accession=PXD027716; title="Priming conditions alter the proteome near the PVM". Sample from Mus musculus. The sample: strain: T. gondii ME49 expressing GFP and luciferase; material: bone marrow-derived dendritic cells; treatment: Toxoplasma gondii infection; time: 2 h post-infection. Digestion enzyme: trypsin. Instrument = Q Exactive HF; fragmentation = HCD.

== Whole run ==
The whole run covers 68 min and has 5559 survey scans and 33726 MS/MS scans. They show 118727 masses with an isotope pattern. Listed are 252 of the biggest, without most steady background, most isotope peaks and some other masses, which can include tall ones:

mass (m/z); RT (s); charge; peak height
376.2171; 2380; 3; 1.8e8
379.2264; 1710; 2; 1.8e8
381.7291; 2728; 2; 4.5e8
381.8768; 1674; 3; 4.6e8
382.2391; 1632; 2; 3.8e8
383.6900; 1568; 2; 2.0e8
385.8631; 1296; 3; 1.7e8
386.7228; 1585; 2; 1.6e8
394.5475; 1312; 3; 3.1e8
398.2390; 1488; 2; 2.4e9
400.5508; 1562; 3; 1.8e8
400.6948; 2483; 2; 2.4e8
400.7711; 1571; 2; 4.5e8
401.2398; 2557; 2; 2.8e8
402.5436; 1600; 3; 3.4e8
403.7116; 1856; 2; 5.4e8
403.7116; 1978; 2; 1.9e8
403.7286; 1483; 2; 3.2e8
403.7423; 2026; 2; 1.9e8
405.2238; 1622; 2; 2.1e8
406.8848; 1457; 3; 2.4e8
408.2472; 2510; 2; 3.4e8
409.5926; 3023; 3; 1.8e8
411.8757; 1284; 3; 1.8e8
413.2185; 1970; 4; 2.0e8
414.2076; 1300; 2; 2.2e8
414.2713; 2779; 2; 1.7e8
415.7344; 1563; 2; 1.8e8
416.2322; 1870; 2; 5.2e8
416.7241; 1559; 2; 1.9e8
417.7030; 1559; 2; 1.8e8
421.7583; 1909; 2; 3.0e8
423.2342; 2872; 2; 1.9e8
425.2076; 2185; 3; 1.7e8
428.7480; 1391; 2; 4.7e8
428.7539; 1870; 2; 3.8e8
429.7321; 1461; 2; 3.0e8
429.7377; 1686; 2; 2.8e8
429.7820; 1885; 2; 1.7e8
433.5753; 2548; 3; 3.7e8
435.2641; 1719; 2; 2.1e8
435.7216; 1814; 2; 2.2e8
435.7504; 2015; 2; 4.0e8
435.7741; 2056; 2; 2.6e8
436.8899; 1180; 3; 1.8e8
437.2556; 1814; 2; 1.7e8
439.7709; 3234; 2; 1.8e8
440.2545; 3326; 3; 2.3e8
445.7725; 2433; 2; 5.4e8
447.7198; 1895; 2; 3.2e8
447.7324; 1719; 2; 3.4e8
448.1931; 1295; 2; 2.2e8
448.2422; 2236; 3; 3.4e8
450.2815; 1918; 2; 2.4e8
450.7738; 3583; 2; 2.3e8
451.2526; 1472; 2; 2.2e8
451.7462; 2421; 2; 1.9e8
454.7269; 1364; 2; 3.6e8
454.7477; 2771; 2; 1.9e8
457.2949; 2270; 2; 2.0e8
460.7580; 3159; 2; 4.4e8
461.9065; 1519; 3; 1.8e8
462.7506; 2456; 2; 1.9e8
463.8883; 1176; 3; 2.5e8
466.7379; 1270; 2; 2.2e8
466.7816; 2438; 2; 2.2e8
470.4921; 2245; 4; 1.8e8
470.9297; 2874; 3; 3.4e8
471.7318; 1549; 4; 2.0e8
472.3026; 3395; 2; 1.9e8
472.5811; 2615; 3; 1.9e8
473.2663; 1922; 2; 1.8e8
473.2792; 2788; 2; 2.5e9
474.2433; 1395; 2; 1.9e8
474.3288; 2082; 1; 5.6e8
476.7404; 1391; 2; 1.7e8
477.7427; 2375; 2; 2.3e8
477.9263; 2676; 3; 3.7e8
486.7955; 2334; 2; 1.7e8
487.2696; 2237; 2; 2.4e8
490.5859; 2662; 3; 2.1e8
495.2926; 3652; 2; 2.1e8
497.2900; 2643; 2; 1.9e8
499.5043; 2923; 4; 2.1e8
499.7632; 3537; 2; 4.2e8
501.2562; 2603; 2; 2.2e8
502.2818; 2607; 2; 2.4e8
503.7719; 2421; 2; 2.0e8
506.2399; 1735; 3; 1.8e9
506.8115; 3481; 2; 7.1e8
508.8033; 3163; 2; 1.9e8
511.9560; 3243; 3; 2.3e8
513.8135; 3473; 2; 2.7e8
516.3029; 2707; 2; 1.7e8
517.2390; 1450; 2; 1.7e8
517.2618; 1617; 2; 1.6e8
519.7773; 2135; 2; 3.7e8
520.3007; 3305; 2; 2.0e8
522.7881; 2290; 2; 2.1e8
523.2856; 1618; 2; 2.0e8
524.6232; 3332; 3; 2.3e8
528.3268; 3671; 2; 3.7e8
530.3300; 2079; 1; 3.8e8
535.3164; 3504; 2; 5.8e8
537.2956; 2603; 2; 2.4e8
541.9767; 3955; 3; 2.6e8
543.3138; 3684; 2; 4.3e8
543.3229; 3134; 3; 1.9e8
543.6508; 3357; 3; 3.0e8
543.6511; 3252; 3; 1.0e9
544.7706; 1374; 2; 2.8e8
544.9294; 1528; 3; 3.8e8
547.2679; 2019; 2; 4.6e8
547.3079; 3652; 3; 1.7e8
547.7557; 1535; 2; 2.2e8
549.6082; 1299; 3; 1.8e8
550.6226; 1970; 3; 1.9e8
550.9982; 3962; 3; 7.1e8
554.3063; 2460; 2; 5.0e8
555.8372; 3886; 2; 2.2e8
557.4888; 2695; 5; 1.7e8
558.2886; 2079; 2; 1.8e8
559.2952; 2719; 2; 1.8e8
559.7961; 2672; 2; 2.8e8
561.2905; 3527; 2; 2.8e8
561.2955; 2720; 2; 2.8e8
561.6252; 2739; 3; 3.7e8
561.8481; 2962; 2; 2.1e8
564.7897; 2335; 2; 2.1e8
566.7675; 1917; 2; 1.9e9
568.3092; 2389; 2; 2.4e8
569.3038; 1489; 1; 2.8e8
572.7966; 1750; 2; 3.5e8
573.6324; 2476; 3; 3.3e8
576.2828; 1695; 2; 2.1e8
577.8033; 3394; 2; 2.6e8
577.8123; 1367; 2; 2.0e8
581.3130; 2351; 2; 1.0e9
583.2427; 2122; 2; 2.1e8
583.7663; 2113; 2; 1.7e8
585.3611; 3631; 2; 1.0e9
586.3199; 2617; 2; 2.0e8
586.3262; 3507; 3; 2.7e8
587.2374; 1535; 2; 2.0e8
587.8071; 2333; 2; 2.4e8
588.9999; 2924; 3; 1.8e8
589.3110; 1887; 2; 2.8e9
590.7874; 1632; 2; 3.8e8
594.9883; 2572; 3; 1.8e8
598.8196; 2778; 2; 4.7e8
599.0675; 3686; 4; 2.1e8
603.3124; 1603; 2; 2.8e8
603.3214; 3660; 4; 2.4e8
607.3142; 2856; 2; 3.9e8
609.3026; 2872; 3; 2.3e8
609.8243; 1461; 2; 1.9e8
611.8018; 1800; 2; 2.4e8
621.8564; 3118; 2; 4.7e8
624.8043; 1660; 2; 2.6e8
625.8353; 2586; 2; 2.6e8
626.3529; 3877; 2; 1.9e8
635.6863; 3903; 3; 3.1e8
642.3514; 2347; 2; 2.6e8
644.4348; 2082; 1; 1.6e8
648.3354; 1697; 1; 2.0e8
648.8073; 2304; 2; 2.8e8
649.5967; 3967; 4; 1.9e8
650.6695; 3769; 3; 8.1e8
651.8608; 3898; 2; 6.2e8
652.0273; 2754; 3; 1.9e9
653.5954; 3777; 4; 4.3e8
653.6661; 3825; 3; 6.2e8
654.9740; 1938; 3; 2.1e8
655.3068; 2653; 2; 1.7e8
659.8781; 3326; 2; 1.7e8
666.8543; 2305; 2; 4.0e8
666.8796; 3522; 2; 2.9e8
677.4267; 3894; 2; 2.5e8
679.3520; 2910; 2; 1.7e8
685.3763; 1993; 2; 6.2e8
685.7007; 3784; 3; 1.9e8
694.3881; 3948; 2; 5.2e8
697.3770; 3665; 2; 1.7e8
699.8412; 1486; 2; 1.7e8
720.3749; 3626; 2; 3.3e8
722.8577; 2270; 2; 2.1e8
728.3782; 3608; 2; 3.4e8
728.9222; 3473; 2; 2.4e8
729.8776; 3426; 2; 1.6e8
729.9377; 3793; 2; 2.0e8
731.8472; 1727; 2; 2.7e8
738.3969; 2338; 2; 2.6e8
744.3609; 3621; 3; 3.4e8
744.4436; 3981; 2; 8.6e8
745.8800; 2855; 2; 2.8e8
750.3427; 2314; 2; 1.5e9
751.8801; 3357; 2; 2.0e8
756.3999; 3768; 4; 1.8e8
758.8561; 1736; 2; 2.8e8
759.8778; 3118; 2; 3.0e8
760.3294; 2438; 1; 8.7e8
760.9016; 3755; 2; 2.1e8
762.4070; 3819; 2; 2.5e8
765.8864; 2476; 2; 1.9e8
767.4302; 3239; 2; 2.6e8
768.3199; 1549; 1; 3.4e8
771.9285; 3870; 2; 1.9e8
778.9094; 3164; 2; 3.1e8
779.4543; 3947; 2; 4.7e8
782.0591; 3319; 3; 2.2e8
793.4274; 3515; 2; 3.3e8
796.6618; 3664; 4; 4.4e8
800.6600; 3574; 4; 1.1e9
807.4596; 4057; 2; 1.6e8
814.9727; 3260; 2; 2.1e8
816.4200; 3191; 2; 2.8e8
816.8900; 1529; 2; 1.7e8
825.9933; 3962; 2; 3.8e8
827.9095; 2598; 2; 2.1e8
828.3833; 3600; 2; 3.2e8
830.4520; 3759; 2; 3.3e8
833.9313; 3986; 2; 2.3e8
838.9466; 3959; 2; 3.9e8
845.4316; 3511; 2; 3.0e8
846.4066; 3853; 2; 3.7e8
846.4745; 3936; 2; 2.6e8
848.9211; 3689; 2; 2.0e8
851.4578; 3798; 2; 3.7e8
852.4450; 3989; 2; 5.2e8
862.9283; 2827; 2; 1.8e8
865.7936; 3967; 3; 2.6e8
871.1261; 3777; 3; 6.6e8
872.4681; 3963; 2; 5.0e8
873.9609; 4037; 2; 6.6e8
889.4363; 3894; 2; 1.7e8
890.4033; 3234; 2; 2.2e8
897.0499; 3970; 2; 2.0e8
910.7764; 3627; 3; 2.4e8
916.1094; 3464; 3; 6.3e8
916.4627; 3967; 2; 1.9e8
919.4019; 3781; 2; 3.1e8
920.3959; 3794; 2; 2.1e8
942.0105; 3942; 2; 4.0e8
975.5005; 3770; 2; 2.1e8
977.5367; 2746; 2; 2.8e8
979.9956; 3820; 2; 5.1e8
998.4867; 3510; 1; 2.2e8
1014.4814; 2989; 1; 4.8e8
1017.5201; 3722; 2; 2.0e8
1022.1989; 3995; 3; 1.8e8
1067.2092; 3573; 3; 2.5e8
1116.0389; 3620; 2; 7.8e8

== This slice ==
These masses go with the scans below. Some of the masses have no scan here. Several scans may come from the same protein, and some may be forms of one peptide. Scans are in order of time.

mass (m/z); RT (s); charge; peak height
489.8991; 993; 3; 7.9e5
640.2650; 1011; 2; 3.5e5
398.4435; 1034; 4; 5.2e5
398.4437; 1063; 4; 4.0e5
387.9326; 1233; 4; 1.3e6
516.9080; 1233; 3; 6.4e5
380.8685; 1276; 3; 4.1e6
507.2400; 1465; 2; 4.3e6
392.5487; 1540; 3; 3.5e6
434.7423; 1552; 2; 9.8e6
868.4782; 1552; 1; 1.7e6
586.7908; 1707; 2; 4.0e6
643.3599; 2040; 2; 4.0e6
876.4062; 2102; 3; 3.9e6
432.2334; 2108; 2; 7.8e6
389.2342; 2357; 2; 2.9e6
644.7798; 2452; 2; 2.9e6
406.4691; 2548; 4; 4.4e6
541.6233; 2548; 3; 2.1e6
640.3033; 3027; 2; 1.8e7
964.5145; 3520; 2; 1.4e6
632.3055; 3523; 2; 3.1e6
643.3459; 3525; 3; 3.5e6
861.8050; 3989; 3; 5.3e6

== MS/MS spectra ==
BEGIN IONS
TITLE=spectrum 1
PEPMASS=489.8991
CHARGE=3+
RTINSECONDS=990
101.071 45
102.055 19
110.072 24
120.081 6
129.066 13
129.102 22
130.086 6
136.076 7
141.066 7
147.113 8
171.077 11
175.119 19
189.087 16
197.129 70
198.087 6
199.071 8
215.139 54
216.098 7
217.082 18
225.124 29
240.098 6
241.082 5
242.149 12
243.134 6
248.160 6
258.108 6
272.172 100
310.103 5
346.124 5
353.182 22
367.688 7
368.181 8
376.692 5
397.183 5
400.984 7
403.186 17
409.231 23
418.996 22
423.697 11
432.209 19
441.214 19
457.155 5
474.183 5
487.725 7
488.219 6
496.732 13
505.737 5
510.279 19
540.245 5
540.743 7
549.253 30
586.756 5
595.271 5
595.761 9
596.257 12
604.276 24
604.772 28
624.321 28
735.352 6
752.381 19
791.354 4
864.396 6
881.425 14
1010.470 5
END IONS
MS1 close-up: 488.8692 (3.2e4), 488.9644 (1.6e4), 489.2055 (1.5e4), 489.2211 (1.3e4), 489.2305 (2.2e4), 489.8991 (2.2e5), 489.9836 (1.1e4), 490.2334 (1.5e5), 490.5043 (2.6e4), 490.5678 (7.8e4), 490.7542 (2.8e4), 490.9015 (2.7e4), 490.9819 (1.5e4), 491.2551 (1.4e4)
What it could be:
1. ELQSEEQNTHPR | 99%
Source protein: Tyrosine-protein kinase Fes/Fps (Fes, P16879)
Identified fragments:
| m/z | ion |
|---|---|
| 175.12 | y1 |
| 272.17 | y2 |
| 409.23 | y3 |
| 510.28 | y4 |
| 624.32 | y5 |
| 752.38 | y6 |
| 376.69 | y6(2+) |
| 881.43 | y7 |
| 441.21 | y7(2+) |
| 1010.47 | y8 |
| 505.74 | y8(2+) |
| 549.25 | y9(2+) |
| 243.13 | b2 |
| 735.35 | y6-17 |
| 367.69 | y6-18(2+) |
| 368.18 | y6-17(2+) |
| 864.40 | y7-17 |
| 432.21 | y7-18(2+) |
| 496.73 | y8-18(2+) |
| 540.25 | y9-18(2+) |
| 540.74 | y9-17(2+) |
| 604.28 | y10-18(2+) |
| 604.77 | y10-17(2+) |
| 225.12 | b2-18 |
| 353.18 | b3-18 |
| 102.06 | a1 |
| 215.14 | a2 |
| 189.09 | internal-SE-28 |
| 198.09 | internal-QS-18 |
| 199.07 | internal-SE-18 |
| 216.10 | internal-QS |
| 217.08 | internal-SE |
| 240.10 | internal-EQ-18 |
| 242.15 | internal-LQ |
| 258.11 | internal-EQ |
| 346.12 | internal-SEE |
| 474.18 | internal-QSEE |
| 101.07 | imm Q |
| 110.07 | imm H |

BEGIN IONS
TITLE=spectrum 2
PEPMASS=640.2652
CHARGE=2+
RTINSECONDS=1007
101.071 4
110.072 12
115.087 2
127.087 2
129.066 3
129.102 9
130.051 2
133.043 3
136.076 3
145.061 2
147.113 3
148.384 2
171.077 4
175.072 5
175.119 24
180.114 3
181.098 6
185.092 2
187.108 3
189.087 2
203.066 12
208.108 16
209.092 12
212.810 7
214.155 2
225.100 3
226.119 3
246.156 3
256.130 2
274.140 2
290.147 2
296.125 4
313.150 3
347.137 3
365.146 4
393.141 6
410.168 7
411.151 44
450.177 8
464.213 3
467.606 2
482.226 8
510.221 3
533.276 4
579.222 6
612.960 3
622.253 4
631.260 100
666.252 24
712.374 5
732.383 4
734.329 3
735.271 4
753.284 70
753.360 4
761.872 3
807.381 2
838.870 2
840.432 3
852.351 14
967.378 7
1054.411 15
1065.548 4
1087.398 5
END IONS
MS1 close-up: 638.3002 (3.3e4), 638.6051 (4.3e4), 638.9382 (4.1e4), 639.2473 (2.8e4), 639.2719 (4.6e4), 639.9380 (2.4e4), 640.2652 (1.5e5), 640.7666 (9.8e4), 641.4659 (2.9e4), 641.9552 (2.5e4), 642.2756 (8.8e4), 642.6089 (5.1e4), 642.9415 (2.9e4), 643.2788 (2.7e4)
What it could be:
1. QPSDVSSEC(cam)DR | 99%
Source protein: Bcl-2-like protein 11 (Bcl2l11, O54918)
Identified fragments:
| m/z | ion |
|---|---|
| 175.12 | y1 |
| 290.15 | y2 |
| 450.18 | y3 |
| 579.22 | y4 |
| 666.25 | y5 |
| 753.28 | y6 |
| 852.35 | y7 |
| 967.38 | y8 |
| 1054.41 | y9 |
| 226.12 | b2 |
| 313.15 | b3 |
| 735.27 | y6-18 |
| 208.11 | b2-18 |
| 209.09 | b2-17 |
| 296.13 | b3-17 |
| 410.17 | b4-18 |
| 411.15 | b4-17 |
| 510.22 | b5-17 |
| 1087.40 | b10-18 |
| 101.07 | a1 |
| 631.26 | precursor-18(2+) |
| 175.07 | internal-SS |
| 185.09 | internal-PS |
| 187.11 | internal-VS |
| 203.07 | internal-SD |
| 256.13 | internal-VSS-18 |
| 274.14 | internal-VSS |
| 133.04 | imm C(cam) |

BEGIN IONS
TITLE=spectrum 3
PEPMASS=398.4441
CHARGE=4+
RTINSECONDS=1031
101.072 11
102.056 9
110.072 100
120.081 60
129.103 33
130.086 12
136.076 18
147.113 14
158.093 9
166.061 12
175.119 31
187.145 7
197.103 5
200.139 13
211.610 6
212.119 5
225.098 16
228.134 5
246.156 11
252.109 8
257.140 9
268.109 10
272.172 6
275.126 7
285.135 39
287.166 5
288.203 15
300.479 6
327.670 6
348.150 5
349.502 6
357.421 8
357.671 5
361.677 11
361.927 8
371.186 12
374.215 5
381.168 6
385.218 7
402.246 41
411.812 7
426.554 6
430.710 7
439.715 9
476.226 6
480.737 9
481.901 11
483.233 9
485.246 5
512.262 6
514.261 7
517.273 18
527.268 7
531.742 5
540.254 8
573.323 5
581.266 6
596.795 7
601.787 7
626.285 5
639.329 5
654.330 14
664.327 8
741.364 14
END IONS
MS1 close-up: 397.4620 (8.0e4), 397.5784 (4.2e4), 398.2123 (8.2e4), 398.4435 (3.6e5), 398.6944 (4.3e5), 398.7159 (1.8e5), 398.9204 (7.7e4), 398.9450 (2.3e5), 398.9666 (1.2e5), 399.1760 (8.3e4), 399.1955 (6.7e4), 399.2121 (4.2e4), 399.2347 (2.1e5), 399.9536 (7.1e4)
What it could be:
1. FHNLNSHSHN(deam)NLR | 95%
Source protein: Opioid growth factor receptor (Ogfr, Q99PG2)
Identified fragments:
| m/z | ion |
|---|---|
| 175.12 | y1 |
| 288.20 | y2 |
| 402.25 | y3 |
| 517.27 | y4 |
| 654.33 | y5 |
| 327.67 | y5(2+) |
| 741.36 | y6 |
| 371.19 | y6(2+) |
| 439.72 | y7(2+) |
| 483.23 | y8(2+) |
| 540.25 | y9(2+) |
| 596.80 | y10(2+) |
| 481.90 | y12(3+) |
| 361.68 | y12(4+) |
| 285.14 | b2 |
| 512.26 | b4 |
| 158.09 | y1-17 |
| 385.22 | y3-17 |
| 430.71 | y7-18(2+) |
| 531.74 | y9-17(2+) |
| 381.17 | b3-18 |
| 257.14 | a2 |
| 197.10 | internal-SH-28 |
| 200.14 | internal-NL-28 |
| 225.10 | internal-SH |
| 228.13 | internal-NL |
| 252.11 | internal-HN |
| 110.07 | imm H |
| 120.08 | imm F |
| 361.93 | y12(4+)+i |

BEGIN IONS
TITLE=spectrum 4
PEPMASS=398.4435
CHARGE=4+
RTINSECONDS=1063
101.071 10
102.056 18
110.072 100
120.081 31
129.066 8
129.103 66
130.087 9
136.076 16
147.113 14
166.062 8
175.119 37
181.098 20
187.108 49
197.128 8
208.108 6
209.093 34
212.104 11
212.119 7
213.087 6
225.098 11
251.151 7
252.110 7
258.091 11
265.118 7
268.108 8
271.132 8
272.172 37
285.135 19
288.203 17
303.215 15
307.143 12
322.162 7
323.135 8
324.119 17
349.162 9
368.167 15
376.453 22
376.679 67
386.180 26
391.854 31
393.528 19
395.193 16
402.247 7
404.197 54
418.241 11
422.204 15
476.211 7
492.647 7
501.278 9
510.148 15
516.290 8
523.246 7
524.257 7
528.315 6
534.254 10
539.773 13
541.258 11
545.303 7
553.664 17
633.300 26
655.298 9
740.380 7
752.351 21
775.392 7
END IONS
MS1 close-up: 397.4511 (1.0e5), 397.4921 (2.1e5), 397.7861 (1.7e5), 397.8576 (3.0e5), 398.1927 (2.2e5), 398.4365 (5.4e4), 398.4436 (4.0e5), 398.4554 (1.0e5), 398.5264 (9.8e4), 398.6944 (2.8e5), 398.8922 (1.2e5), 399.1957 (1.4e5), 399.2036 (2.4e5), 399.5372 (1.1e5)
Same precursor as scan 3. A modification may sit on another residue here, which would move the fragments between the two sites. Recurring here: that scan's b2, y1, y2 and y3.
What it could be:
1. FHNLN(deam)SHSHNNLR | 50%
2. FHN(deam)LNSHSHNNLR | 35%
Source protein: Opioid growth factor receptor (Ogfr, Q99PG2)
Identified fragments (first sequence):
| m/z | ion |
|---|---|
| 175.12 | y1 |
| 288.20 | y2 |
| 402.25 | y3 |
| 516.29 | y4 |
| 740.38 | y6 |
| 322.16 | y8(3+) |
| 285.14 | b2 |
| 110.07 | imm H |
| 120.08 | imm F |

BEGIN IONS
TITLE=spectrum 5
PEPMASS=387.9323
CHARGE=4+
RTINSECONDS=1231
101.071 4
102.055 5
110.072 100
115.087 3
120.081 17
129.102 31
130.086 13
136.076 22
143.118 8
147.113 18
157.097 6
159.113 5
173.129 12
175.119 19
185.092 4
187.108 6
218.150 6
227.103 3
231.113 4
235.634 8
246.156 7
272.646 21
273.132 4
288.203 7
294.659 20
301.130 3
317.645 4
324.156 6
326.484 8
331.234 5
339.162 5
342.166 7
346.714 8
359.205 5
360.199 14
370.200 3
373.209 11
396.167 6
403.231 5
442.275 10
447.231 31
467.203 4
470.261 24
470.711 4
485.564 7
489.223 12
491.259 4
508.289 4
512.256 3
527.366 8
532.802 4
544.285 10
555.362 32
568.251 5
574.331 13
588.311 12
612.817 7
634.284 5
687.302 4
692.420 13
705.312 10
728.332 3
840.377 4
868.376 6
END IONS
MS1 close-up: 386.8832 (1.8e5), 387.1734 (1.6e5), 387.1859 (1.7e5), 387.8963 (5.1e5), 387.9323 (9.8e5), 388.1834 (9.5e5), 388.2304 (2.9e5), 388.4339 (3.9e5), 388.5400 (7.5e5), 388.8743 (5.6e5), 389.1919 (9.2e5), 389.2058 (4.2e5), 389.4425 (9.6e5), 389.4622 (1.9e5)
What it could be:
1. (pyro)-QFHATHYHPSNAR | 99%
Source protein: Presequence protease, mitochondrial (Pitrm1, Q8K411)
Identified fragments:
| m/z | ion |
|---|---|
| 175.12 | y1 |
| 246.16 | y2 |
| 360.20 | y3 |
| 447.23 | y4 |
| 544.29 | y5 |
| 272.65 | y5(2+) |
| 396.17 | b3 |
| 467.20 | b4 |
| 568.25 | b5 |
| 705.31 | b6 |
| 868.38 | b7 |
| 687.30 | b6-18 |
| 231.11 | a2 |
| 840.38 | a7 |
| 157.10 | internal-PS-28 |
| 185.09 | internal-PS |
| 301.13 | internal-HY |
| 101.07 | imm Q |
| 110.07 | imm H |
| 120.08 | imm F |
| 136.08 | imm Y |

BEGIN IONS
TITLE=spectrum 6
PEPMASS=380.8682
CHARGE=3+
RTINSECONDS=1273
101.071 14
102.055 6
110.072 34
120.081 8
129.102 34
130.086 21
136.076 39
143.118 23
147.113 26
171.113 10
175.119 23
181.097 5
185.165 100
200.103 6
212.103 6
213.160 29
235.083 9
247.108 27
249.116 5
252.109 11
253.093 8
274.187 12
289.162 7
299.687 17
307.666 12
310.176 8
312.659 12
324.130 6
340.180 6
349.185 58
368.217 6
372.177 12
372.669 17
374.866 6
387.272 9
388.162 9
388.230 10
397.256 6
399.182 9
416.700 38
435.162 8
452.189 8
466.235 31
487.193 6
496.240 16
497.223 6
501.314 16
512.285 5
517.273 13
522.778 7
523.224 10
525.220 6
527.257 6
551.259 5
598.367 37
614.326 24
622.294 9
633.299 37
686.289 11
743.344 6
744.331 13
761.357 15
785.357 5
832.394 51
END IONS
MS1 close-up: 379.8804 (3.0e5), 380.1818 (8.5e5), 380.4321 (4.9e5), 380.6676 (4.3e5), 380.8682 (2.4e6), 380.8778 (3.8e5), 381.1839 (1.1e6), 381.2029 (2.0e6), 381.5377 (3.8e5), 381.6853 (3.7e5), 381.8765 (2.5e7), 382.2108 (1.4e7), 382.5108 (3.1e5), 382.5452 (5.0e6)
What it could be:
1. QYNHPNIVR | 99%
Source protein: Tyrosine-protein kinase Fes/Fps (Fes, P16879)
Identified fragments:
| m/z | ion |
|---|---|
| 175.12 | y1 |
| 274.19 | y2 |
| 387.27 | y3 |
| 501.31 | y4 |
| 598.37 | y5 |
| 299.69 | y5(2+) |
| 368.22 | y6(2+) |
| 388.16 | b3-18 |
| 525.22 | b4-18 |
| 101.07 | a1 |
| 374.87 | precursor-18(3+) |
| 110.07 | imm H |
| 136.08 | imm Y |

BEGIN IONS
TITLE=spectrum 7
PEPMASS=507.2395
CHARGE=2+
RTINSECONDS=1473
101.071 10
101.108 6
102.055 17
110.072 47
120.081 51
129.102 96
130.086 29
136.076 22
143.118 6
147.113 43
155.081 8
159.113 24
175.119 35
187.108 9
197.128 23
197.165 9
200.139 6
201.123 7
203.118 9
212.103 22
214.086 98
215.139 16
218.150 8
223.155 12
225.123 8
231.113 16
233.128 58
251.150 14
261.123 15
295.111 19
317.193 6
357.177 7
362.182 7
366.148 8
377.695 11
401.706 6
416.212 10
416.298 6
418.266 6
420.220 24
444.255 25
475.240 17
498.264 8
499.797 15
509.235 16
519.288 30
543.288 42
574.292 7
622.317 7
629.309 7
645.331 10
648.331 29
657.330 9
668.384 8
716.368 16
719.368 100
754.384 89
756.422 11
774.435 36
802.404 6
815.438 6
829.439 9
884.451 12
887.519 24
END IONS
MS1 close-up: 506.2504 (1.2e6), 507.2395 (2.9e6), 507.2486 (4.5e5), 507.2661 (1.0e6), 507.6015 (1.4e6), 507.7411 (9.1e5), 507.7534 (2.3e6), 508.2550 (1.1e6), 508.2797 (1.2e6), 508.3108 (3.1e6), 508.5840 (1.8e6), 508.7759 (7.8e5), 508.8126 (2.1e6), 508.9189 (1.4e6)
What it could be:
1. FM(ox)AEVGTSR | 99%
Source protein: Signal transducer and transcription activator 6 (Stat6, P52633)
Identified fragments:
| m/z | ion |
|---|---|
| 175.12 | y1 |
| 420.22 | y4 |
| 519.29 | y5 |
| 648.33 | y6 |
| 719.37 | y7 |
| 295.11 | b2 |
| 366.15 | b3 |
| 802.40 | y8-64 |
| 231.11 | b2-64 |
| 475.24 | precursor-64(2+) |
| 357.18 | internal-AEVG |
| 102.06 | imm E |
| 120.08 | imm F |

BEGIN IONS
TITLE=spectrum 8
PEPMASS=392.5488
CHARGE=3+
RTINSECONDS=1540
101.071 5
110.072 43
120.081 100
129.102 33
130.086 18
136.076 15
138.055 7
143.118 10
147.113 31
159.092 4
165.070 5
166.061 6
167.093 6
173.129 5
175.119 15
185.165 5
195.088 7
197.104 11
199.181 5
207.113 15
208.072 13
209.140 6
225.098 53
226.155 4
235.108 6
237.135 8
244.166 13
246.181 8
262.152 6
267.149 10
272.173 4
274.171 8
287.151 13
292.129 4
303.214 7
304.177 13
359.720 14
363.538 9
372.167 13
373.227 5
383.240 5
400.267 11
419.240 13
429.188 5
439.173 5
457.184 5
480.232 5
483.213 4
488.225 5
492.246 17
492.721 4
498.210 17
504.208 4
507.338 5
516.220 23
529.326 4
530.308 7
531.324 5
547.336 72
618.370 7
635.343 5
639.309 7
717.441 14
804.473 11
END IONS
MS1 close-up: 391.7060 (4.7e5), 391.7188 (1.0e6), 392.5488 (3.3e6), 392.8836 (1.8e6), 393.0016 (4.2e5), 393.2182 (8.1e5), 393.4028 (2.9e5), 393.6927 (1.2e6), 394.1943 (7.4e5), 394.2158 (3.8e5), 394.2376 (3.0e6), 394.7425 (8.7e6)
What it could be:
1. SHFSGIFRPK | 99%
Source protein: Tyrosine-protein kinase Fes/Fps (Fes, P16879)
Identified fragments:
| m/z | ion |
|---|---|
| 147.11 | y1 |
| 244.17 | y2 |
| 400.27 | y3 |
| 547.34 | y4 |
| 274.17 | y4(2+) |
| 717.44 | y6 |
| 804.47 | y7 |
| 363.54 | y9(3+) |
| 225.10 | b2 |
| 372.17 | b3 |
| 516.22 | b5 |
| 129.10 | y1-18 |
| 130.09 | y1-17 |
| 226.16 | y2-18 |
| 383.24 | y3-17 |
| 529.33 | y4-18 |
| 530.31 | y4-17 |
| 498.21 | b5-18 |
| 197.10 | a2 |
| 488.23 | a5 |
| 207.11 | internal-FS-28 |
| 235.11 | internal-FS |
| 292.13 | internal-FSG |
| 304.18 | internal-FR |
| 429.19 | internal-HFSG |
| 110.07 | imm H |
| 120.08 | imm F |

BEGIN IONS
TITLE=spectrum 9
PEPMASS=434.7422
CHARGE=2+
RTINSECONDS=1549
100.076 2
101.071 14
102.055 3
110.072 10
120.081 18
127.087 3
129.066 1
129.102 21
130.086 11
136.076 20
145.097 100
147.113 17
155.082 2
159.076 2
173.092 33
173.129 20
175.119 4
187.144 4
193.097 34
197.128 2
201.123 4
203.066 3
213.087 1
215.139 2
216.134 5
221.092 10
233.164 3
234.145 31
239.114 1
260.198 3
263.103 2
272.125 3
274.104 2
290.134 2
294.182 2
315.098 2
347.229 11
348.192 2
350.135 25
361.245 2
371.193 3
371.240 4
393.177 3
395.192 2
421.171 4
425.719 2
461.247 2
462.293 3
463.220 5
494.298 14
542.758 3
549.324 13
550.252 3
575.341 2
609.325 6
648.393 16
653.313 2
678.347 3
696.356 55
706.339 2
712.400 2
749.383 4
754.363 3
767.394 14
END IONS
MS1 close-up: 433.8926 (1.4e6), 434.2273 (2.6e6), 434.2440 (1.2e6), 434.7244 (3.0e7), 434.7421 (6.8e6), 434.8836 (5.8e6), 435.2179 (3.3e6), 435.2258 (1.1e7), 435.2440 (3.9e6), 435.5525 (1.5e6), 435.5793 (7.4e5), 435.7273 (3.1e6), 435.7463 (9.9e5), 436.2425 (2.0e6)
What it could be:
1. GYVSTTIK | 99%
Source protein: Signal transducer and transcription activator 6 (Stat6, P52633)
Identified fragments:
| m/z | ion |
|---|---|
| 147.11 | y1 |
| 260.20 | y2 |
| 361.25 | y3 |
| 462.29 | y4 |
| 549.32 | y5 |
| 648.39 | y6 |
| 221.09 | b2 |
| 129.10 | y1-18 |
| 130.09 | y1-17 |
| 193.10 | a2 |
| 272.13 | internal-STT-18 |
| 290.13 | internal-STT |
| 136.08 | imm Y |
Another precursor seems to contribute: TASDFISK (2+), giving b2 173.09, y2 234.15, y3 347.23, y4 494.30, y5 609.33, y6 696.36, y7 767.39

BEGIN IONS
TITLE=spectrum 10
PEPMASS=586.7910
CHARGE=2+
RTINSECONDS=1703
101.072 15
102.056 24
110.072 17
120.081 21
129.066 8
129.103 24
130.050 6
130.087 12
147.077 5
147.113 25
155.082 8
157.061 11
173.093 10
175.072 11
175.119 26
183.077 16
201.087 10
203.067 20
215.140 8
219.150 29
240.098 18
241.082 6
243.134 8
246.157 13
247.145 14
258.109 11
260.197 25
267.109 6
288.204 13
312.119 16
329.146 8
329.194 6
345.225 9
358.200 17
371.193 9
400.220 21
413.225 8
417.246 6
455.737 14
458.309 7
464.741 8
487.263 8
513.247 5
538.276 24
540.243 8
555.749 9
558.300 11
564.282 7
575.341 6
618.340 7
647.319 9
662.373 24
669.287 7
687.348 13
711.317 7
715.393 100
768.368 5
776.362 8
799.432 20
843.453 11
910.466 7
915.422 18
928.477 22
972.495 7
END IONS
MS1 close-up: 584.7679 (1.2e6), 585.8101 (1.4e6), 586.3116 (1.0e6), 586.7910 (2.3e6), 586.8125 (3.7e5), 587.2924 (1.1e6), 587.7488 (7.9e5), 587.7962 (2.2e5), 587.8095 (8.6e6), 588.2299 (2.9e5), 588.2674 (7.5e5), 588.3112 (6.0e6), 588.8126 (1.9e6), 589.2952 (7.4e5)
What it could be:
1. EAEQPC(cam)LVAR | 99%
Source protein: Opioid growth factor receptor (Ogfr, Q99PG2)
Identified fragments:
| m/z | ion |
|---|---|
| 175.12 | y1 |
| 246.16 | y2 |
| 345.23 | y3 |
| 458.31 | y4 |
| 618.34 | y5 |
| 715.39 | y6 |
| 358.20 | y6(2+) |
| 843.45 | y7 |
| 972.50 | y8 |
| 201.09 | b2 |
| 183.08 | b2-18 |
| 312.12 | b3-18 |
| 102.06 | a1 |
| 173.09 | a2 |
| 329.15 | internal-AEQ |
| 101.07 | imm Q |
Another precursor seems to contribute: IEQIEAGTPGR (2+), giving b2 243.13, y3 329.19, b3 371.19, y5 487.26, y6 558.30, y7 687.35

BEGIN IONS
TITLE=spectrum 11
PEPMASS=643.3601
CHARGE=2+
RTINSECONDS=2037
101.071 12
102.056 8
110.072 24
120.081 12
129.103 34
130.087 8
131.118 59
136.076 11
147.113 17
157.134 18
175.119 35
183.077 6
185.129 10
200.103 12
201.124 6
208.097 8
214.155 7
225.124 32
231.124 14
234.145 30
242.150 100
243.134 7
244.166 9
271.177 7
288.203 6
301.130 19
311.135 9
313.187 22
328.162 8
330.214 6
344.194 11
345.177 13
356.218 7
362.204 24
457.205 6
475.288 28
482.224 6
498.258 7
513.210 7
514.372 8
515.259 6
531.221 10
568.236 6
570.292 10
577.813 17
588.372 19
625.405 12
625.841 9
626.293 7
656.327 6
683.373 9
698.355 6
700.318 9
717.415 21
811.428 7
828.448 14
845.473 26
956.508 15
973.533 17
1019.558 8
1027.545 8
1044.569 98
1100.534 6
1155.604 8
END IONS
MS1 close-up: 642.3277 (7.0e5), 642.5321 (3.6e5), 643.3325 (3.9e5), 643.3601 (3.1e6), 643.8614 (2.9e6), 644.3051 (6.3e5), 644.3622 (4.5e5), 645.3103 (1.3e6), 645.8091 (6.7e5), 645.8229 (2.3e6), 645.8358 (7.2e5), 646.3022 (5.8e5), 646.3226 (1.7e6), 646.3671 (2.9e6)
What it could be:
1. LQAQQELLQSK | 99%
Source protein: Tyrosine-protein kinase Fes/Fps (Fes, P16879)
Identified fragments:
| m/z | ion |
|---|---|
| 147.11 | y1 |
| 234.15 | y2 |
| 362.20 | y3 |
| 475.29 | y4 |
| 588.37 | y5 |
| 717.42 | y6 |
| 845.47 | y7 |
| 973.53 | y8 |
| 1044.57 | y9 |
| 242.15 | b2 |
| 313.19 | b3 |
| 811.43 | b7 |
| 129.10 | y1-18 |
| 130.09 | y1-17 |
| 344.19 | y3-18 |
| 345.18 | y3-17 |
| 828.45 | y7-17 |
| 956.51 | y8-17 |
| 1027.55 | y9-17 |
| 1155.60 | y10-17 |
| 577.81 | y10-18(2+) |
| 225.12 | b2-17 |
| 214.16 | a2 |
| 200.10 | internal-QA |
| 243.13 | internal-EL |
| 328.16 | internal-QAQ |
| 356.22 | internal-ELL |
| 457.21 | internal-AQQE |
| 101.07 | imm Q |
| 102.06 | imm E |

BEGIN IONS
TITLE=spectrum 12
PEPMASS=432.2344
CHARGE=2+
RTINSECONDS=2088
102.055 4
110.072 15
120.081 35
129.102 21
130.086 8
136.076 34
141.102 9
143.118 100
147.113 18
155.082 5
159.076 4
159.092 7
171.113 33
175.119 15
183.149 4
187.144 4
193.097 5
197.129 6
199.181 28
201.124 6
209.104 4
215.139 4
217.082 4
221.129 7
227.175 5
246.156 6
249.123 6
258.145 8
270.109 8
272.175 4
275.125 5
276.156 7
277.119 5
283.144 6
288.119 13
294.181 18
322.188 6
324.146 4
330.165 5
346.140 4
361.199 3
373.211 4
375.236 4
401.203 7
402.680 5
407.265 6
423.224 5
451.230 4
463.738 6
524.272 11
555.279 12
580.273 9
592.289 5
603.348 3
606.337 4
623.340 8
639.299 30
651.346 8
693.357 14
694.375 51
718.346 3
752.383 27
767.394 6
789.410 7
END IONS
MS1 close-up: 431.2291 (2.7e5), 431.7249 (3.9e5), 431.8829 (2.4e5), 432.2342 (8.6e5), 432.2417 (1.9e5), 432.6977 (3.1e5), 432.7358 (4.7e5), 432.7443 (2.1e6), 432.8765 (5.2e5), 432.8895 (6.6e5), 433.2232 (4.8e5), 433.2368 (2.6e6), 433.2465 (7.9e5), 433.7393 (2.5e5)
What it could be:
1. AVIEEFR | 98%
Source protein: Signal transducer and transcription activator 6 (Stat6, P52633)
Identified fragments:
| m/z | ion |
|---|---|
| 175.12 | y1 |
| 322.19 | y2 |
| 451.23 | y3 |
| 580.27 | y4 |
| 693.36 | y5 |
| 171.11 | b2 |
| 524.27 | b5-18 |
| 143.12 | a2 |
| 102.06 | imm E |
| 120.08 | imm F |

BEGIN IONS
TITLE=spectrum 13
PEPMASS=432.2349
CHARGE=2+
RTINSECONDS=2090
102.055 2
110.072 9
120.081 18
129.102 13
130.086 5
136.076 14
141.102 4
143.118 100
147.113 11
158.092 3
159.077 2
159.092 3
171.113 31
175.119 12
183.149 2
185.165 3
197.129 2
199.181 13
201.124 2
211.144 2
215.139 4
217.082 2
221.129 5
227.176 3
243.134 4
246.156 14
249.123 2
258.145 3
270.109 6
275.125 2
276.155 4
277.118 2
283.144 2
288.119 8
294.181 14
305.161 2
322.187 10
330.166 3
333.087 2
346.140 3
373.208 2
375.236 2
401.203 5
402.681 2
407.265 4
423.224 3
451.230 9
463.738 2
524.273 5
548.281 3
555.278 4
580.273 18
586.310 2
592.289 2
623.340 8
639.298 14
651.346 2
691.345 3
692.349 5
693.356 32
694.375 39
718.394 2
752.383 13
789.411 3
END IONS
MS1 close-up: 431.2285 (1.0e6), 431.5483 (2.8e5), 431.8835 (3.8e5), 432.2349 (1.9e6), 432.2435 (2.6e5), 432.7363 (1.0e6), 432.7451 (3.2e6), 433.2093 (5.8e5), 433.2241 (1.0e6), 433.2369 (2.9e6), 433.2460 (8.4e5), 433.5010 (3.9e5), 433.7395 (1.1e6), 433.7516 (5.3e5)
The same precursor as scan 12 and at about the same time. The peaks in common include that scan's b2, y1, y2, y3, y4 and y5.
What it could be:
1. AVIEEFR | 99%
Source protein: Signal transducer and transcription activator 6 (Stat6, P52633)
Identified fragments:
| m/z | ion |
|---|---|
| 175.12 | y1 |
| 322.19 | y2 |
| 451.23 | y3 |
| 580.27 | y4 |
| 693.36 | y5 |
| 171.11 | b2 |
| 158.09 | y1-17 |
| 305.16 | y2-17 |
| 524.27 | b5-18 |
| 143.12 | a2 |
| 215.14 | internal-IE-28 |
| 243.13 | internal-IE |
| 249.12 | internal-EF-28 |
| 277.12 | internal-EF |
| 102.06 | imm E |
| 120.08 | imm F |

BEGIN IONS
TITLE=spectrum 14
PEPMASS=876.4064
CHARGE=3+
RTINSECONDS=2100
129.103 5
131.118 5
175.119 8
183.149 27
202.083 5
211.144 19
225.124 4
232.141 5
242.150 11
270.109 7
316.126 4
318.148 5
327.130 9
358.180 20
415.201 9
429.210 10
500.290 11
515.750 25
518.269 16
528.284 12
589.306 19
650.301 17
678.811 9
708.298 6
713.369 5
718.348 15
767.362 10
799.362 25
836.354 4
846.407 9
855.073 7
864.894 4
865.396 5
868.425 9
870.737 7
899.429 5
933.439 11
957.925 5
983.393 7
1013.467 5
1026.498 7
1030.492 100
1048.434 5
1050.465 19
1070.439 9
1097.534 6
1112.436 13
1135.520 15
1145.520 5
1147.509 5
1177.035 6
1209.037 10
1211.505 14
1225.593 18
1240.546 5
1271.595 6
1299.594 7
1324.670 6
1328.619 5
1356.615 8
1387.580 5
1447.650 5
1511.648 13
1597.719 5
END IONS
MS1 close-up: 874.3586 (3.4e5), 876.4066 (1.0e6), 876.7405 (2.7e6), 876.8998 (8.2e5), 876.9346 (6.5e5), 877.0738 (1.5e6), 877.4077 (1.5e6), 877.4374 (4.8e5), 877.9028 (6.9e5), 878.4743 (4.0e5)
What it could be:
1. PLM(ox)GLGQADKDEGPGDPSQEAGTQGR | 99%
Source protein: Opioid growth factor receptor (Ogfr, Q99PG2)
Identified fragments:
| m/z | ion |
|---|---|
| 175.12 | y1 |
| 232.14 | y2 |
| 518.27 | y5 |
| 589.31 | y6 |
| 718.35 | y7 |
| 846.41 | y8 |
| 933.44 | y9 |
| 1030.49 | y10 |
| 515.75 | y10(2+) |
| 1145.52 | y11 |
| 1299.59 | y13 |
| 650.30 | y13(2+) |
| 1356.62 | y14 |
| 678.81 | y14(2+) |
| 864.89 | y17(2+) |
| 957.93 | y19(2+) |
| 1050.47 | y21(2+) |
| 1135.52 | y23(2+) |
| 1209.04 | y24(2+) |
| 211.14 | b2 |
| 358.18 | b3 |
| 415.20 | b4 |
| 528.28 | b5 |
| 713.37 | b7 |
| 899.43 | b9 |
| 1271.60 | b12 |
| 1328.62 | b13 |
| 1597.72 | b16 |
| 799.36 | b16(2+) |
| 1013.47 | y10-17 |
| 1177.04 | y24-64(2+) |
| 183.15 | a2 |
| 500.29 | a5 |
| 855.07 | precursor-64(3+) |
| 870.74 | precursor-17(3+) |
| 270.11 | internal-PGD |
| 318.15 | internal-LM(ox)G |
| 327.13 | internal-GPGD |
| 865.40 | y17(2+)+i |

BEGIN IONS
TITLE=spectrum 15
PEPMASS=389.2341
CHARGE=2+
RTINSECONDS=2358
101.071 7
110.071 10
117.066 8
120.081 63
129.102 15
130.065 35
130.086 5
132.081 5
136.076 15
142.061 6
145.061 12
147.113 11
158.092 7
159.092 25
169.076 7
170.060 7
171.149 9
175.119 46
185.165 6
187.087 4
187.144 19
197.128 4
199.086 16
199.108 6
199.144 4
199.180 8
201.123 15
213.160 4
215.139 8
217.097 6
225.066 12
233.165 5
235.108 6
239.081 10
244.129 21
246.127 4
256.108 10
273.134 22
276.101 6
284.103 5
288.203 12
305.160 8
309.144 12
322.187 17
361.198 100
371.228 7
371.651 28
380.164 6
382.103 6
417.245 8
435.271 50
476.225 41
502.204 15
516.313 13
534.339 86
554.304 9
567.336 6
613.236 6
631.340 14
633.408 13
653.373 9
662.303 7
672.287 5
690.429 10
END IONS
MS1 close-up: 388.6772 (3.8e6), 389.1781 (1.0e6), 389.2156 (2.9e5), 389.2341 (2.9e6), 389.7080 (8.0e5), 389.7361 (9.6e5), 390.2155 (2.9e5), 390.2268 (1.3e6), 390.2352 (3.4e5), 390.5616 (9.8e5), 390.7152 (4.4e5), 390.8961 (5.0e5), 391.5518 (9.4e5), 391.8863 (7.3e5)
What it could be:
1. SGVVLFR | 99%
Source protein: Tyrosine-protein kinase Fes/Fps (Fes, P16879)
Identified fragments:
| m/z | ion |
|---|---|
| 175.12 | y1 |
| 322.19 | y2 |
| 435.27 | y3 |
| 534.34 | y4 |
| 633.41 | y5 |
| 690.43 | y6 |
| 145.06 | b2 |
| 244.13 | b3 |
| 158.09 | y1-17 |
| 305.16 | y2-17 |
| 117.07 | a2 |
| 120.08 | imm F |

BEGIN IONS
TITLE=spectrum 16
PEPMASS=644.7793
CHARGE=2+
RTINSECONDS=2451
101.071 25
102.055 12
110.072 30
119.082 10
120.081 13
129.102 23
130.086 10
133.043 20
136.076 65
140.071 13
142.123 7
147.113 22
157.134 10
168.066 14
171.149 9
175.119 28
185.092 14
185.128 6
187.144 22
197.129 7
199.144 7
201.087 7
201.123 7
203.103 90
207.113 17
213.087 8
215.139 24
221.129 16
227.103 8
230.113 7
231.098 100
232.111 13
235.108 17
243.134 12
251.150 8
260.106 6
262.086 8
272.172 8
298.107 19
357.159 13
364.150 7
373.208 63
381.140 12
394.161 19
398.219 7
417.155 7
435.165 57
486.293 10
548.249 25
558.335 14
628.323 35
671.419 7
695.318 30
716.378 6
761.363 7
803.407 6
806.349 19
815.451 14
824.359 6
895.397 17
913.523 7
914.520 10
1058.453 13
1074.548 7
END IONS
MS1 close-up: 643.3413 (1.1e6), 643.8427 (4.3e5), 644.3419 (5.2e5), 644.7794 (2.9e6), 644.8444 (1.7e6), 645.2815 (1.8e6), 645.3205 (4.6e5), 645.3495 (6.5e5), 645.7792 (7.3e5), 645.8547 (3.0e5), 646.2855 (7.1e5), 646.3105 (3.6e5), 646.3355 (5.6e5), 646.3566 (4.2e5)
What it could be:
1. TEYAEFLHC(triox)K | 90%
Source protein: Dynamin-2 (Dnm2, P39054) (or a close relative)
Identified fragments:
| m/z | ion |
|---|---|
| 147.11 | y1 |
| 298.11 | y2 |
| 435.17 | y3 |
| 548.25 | y4 |
| 695.32 | y5 |
| 824.36 | y6 |
| 895.40 | y7 |
| 1058.45 | y8 |
| 231.10 | b2 |
| 394.16 | b3 |
| 129.10 | y1-18 |
| 130.09 | y1-17 |
| 417.16 | y3-18 |
| 806.35 | y6-18 |
| 213.09 | b2-18 |
| 203.10 | a2 |
| 201.09 | internal-AE |
| 207.11 | internal-YA-28 |
| 235.11 | internal-YA |
| 251.15 | internal-LH |
| 364.15 | internal-EYA |
| 398.22 | internal-FLH |
| 102.06 | imm E |
| 110.07 | imm H |
| 120.08 | imm F |
| 136.08 | imm Y |

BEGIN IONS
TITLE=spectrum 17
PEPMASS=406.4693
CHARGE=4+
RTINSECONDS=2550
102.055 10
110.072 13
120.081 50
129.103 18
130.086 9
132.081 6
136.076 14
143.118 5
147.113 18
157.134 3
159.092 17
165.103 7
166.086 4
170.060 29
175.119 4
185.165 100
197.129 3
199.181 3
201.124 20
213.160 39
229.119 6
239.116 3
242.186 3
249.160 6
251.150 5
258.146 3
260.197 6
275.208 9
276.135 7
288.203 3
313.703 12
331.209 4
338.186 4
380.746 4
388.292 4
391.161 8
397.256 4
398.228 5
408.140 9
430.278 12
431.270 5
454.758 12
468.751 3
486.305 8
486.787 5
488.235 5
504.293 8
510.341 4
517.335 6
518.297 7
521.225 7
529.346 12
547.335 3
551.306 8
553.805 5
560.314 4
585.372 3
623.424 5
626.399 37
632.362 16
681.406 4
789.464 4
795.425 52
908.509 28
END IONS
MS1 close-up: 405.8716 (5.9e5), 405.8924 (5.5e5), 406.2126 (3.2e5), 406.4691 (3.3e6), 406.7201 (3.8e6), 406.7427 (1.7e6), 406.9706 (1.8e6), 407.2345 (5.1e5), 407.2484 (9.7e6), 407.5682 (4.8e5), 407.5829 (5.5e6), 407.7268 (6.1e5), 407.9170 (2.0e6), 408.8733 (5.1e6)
What it could be:
1. FQDIEETHLIHIK | 99%
Source protein: F-BAR domain only protein 2 (Fcho2, Q3UQN2)
Identified fragments:
| m/z | ion |
|---|---|
| 147.11 | y1 |
| 260.20 | y2 |
| 397.26 | y3 |
| 510.34 | y4 |
| 623.42 | y5 |
| 380.75 | y6(2+) |
| 431.27 | y7(2+) |
| 560.31 | y9(2+) |
| 276.14 | b2 |
| 391.16 | b3 |
| 129.10 | y1-18 |
| 130.09 | y1-17 |
| 242.19 | y2-18 |
| 486.79 | y8-18(2+) |
| 551.31 | y9-18(2+) |
| 102.06 | imm E |
| 110.07 | imm H |
| 120.08 | imm F |

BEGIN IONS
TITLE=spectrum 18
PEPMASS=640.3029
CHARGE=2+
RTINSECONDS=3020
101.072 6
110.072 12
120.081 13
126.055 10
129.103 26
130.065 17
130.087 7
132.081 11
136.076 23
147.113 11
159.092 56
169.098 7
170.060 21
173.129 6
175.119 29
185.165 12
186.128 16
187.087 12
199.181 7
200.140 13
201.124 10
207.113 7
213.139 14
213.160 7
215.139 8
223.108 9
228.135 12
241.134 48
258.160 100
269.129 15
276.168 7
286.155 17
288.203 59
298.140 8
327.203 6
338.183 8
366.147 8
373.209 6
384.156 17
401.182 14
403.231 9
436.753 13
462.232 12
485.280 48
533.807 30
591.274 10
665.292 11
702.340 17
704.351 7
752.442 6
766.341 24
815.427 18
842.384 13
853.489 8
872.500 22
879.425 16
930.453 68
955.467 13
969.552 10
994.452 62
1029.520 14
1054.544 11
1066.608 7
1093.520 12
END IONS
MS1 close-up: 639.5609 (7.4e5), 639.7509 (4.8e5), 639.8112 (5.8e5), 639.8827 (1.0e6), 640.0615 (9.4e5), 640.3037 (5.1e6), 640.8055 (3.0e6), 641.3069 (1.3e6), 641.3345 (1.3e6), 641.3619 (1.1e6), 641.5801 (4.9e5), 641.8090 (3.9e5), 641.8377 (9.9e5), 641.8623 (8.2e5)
What it could be:
1. WVDLTM(ox)DDIR | 99%
Source protein: Phosphatidylinositol transfer protein alpha isoform (Pitpna, P53810)
Identified fragments:
| m/z | ion |
|---|---|
| 175.12 | y1 |
| 288.20 | y2 |
| 403.23 | y3 |
| 665.29 | y5 |
| 766.34 | y6 |
| 879.43 | y7 |
| 994.45 | y8 |
| 1093.52 | y9 |
| 286.16 | b2 |
| 401.18 | b3 |
| 702.34 | y6-64 |
| 815.43 | y7-64 |
| 930.45 | y8-64 |
| 1029.52 | y9-64 |
| 258.16 | a2 |
| 159.09 | imm W |

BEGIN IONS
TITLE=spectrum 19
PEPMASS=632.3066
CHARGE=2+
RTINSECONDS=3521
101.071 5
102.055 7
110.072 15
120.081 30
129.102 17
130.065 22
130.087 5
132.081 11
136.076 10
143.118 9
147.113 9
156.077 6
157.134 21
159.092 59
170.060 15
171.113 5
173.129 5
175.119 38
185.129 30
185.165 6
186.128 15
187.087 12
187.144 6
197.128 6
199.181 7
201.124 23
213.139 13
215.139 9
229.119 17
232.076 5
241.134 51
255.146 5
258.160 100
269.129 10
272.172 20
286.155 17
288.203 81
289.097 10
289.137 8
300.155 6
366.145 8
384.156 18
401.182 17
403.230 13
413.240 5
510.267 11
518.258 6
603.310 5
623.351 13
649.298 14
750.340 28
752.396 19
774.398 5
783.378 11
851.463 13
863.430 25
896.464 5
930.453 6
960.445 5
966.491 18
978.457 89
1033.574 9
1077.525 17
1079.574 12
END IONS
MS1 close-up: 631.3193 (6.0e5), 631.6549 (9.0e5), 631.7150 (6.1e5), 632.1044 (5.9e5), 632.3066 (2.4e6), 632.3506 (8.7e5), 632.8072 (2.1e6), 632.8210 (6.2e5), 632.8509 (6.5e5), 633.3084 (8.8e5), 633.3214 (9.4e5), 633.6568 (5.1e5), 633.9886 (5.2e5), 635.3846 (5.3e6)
Relative to scan 18, this peptide measures about 15.99 Da lighter. Recurring here: scan 18's b2, b3, y1, y2 and y3. Moved by the same mass: that scan's y5 to 649.30, y6 to 750.34, y7 to 863.43, y8 to 978.46, y9 to 1077.53.
What it could be:
1. WVDLTMDDIR | 99%
Source protein: Phosphatidylinositol transfer protein alpha isoform (Pitpna, P53810)
Identified fragments:
| m/z | ion |
|---|---|
| 175.12 | y1 |
| 288.20 | y2 |
| 403.23 | y3 |
| 518.26 | y4 |
| 649.30 | y5 |
| 750.34 | y6 |
| 863.43 | y7 |
| 978.46 | y8 |
| 1077.53 | y9 |
| 286.16 | b2 |
| 401.18 | b3 |
| 960.45 | y8-18 |
| 258.16 | a2 |
| 187.14 | internal-LT-28 |
| 197.13 | internal-LT-18 |
| 201.12 | internal-DL-28 |
| 215.14 | internal-LT |
| 229.12 | internal-DL |
| 159.09 | imm W |
Another precursor seems to contribute: LALDVEIATYR (2+), giving b2 185.13, b4 413.24, y4 510.27, y5 623.35, y6 752.40, y7 851.46, y8 966.49, y9 1079.57

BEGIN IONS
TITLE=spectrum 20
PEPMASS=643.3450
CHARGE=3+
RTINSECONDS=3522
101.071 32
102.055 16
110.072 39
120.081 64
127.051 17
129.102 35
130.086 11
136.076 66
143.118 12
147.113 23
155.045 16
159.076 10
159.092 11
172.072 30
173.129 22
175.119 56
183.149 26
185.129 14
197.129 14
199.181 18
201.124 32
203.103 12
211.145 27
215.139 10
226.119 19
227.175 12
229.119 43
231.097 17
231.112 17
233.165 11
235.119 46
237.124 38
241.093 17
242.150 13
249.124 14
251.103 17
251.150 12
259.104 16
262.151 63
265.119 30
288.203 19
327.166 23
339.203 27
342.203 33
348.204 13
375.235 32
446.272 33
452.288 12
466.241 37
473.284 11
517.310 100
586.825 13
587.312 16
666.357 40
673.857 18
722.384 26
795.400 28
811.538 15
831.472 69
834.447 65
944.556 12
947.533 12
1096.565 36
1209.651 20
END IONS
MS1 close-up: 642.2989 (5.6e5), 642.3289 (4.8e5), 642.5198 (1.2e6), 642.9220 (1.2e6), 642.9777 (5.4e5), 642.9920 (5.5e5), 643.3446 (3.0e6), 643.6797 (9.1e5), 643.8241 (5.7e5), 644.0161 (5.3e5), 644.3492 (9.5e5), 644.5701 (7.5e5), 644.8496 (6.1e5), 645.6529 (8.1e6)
What it could be:
1. GNSILPHISTLESIYQR | 99%
Source protein: Signal transducer and transcription activator 6 (Stat6, P52633)
Identified fragments:
| m/z | ion |
|---|---|
| 175.12 | y1 |
| 466.24 | y3 |
| 666.36 | y5 |
| 795.40 | y6 |
| 1096.57 | y9 |
| 1209.65 | y10 |
| 673.86 | y11(2+) |
| 722.38 | y12(2+) |
| 172.07 | b2 |
| 259.10 | b3 |
| 155.05 | b2-17 |
| 241.09 | b3-18 |
| 231.11 | a3 |
| 348.20 | internal-LPH |
| 101.07 | imm Q |
| 102.06 | imm E |
| 110.07 | imm H |
| 136.08 | imm Y |
Another precursor seems to contribute: LPQLPITNFSR (2+), giving b2 211.15, y2 262.15, b3 339.20, b4 452.29, y7 834.45, y8 947.53

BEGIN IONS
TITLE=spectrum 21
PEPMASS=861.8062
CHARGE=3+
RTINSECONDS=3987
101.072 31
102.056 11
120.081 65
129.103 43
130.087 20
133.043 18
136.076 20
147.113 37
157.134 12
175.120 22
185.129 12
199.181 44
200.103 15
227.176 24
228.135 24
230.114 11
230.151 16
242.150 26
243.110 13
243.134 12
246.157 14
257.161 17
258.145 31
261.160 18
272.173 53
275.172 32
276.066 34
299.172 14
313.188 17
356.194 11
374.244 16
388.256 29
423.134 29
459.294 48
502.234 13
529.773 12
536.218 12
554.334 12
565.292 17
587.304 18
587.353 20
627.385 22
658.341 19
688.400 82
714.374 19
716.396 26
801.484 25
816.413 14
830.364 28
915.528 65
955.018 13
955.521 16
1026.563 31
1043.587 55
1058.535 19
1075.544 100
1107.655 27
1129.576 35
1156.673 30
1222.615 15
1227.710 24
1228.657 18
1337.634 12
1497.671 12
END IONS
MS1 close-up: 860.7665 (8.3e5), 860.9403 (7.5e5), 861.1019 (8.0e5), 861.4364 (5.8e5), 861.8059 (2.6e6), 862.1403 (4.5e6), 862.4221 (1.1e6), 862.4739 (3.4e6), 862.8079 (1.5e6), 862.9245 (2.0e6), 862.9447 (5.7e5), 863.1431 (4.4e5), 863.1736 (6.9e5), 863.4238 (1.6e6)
What it could be:
1. TKEEVAGTLEAVQAIQNITQALQK | 99%
Source protein: F-BAR domain only protein 2 (Fcho2, Q3UQN2)
Identified fragments:
| m/z | ion |
|---|---|
| 147.11 | y1 |
| 275.17 | y2 |
| 388.26 | y3 |
| 459.29 | y4 |
| 587.35 | y5 |
| 688.40 | y6 |
| 801.48 | y7 |
| 915.53 | y8 |
| 1043.59 | y9 |
| 1156.67 | y10 |
| 1227.71 | y11 |
| 230.15 | b2 |
| 587.30 | b5 |
| 658.34 | b6 |
| 816.41 | b8 |
| 1058.54 | b10 |
| 529.77 | b10(2+) |
| 1129.58 | b11 |
| 565.29 | b11(2+) |
| 714.37 | b14(2+) |
| 129.10 | y1-18 |
| 130.09 | y1-17 |
| 257.16 | y2-18 |
| 258.15 | y2-17 |
| 1026.56 | y9-17 |
| 955.02 | y18-17(2+) |
| 157.13 | internal-AI-28 |
| 185.13 | internal-AI |
| 200.10 | internal-QA |
| 228.14 | internal-VQ |
| 230.11 | internal-TQ |
| 242.15 | internal-IQ |
| 243.11 | internal-QN |
| 243.13 | internal-LE |
| 299.17 | internal-AVQ |
| 313.19 | internal-QAI |
| 356.19 | internal-IQN |
| 101.07 | imm Q |
| 102.06 | imm E |
| 955.52 | y18-17(2+)+i |

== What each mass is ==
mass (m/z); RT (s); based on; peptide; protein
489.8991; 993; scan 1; ELQSEEQNTHPR; Fes
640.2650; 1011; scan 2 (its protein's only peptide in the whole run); QPSDVSSEC(cam)DR; Bcl2l11 (rests on one peptide)
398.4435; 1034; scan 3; FHNLNSHSHN(deam)NLR; Ogfr
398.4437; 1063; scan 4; FHNLN(deam)SHSHNNLR (site uncertain); Ogfr
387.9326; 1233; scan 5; (pyro)-QFHATHYHPSNAR; Pitrm1
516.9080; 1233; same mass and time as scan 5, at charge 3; (pyro)-QFHATHYHPSNAR; Pitrm1
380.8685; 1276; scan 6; QYNHPNIVR; Fes
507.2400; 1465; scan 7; FM(ox)AEVGTSR; Stat6
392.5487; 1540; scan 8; SHFSGIFRPK; Fes
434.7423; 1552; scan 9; GYVSTTIK; Stat6
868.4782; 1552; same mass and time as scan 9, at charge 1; GYVSTTIK; Stat6
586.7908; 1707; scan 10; EAEQPC(cam)LVAR; Ogfr
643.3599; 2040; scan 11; LQAQQELLQSK; Fes
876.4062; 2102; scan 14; PLM(ox)GLGQADKDEGPGDPSQEAGTQGR; Ogfr
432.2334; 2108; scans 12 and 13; AVIEEFR; Stat6
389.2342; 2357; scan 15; SGVVLFR; Fes
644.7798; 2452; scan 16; TEYAEFLHC(triox)K; Dnm2 (or a close relative)
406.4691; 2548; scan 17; FQDIEETHLIHIK; Fcho2
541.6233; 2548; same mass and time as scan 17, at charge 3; FQDIEETHLIHIK; Fcho2
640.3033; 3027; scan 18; WVDLTM(ox)DDIR; Pitpna
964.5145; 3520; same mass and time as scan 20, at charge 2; GNSILPHISTLESIYQR; Stat6
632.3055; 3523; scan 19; WVDLTMDDIR; Pitpna
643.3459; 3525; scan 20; GNSILPHISTLESIYQR; Stat6
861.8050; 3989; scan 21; TKEEVAGTLEAVQAIQNITQALQK; Fcho2

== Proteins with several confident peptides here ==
- Scans 1, 6, 8, 11 and 15: 5 peptides of Tyrosine-protein kinase Fes/Fps (Fes, P16879). These scans cover residues 337-348, 377-387, 429-438, 541-547 and 613-621 of its 822 residues.
- Scans 3, 4, 10 and 14: 3 peptides of Opioid growth factor receptor (Ogfr, Q99PG2). These scans cover residues 190-202, 293-318 and 411-420 of its 633 residues.
- Scans 7, 9, 12, 13 and 20: 4 peptides of Signal transducer and transcription activator 6 (Stat6, P52633). These scans cover residues 74-90, 109-115, 459-467 and 640-647 of its 837 residues.
- Scans 17 and 21: 2 peptides of F-BAR domain only protein 2 (Fcho2, Q3UQN2). These scans cover residues 115-138 and 202-214 of its 809 residues.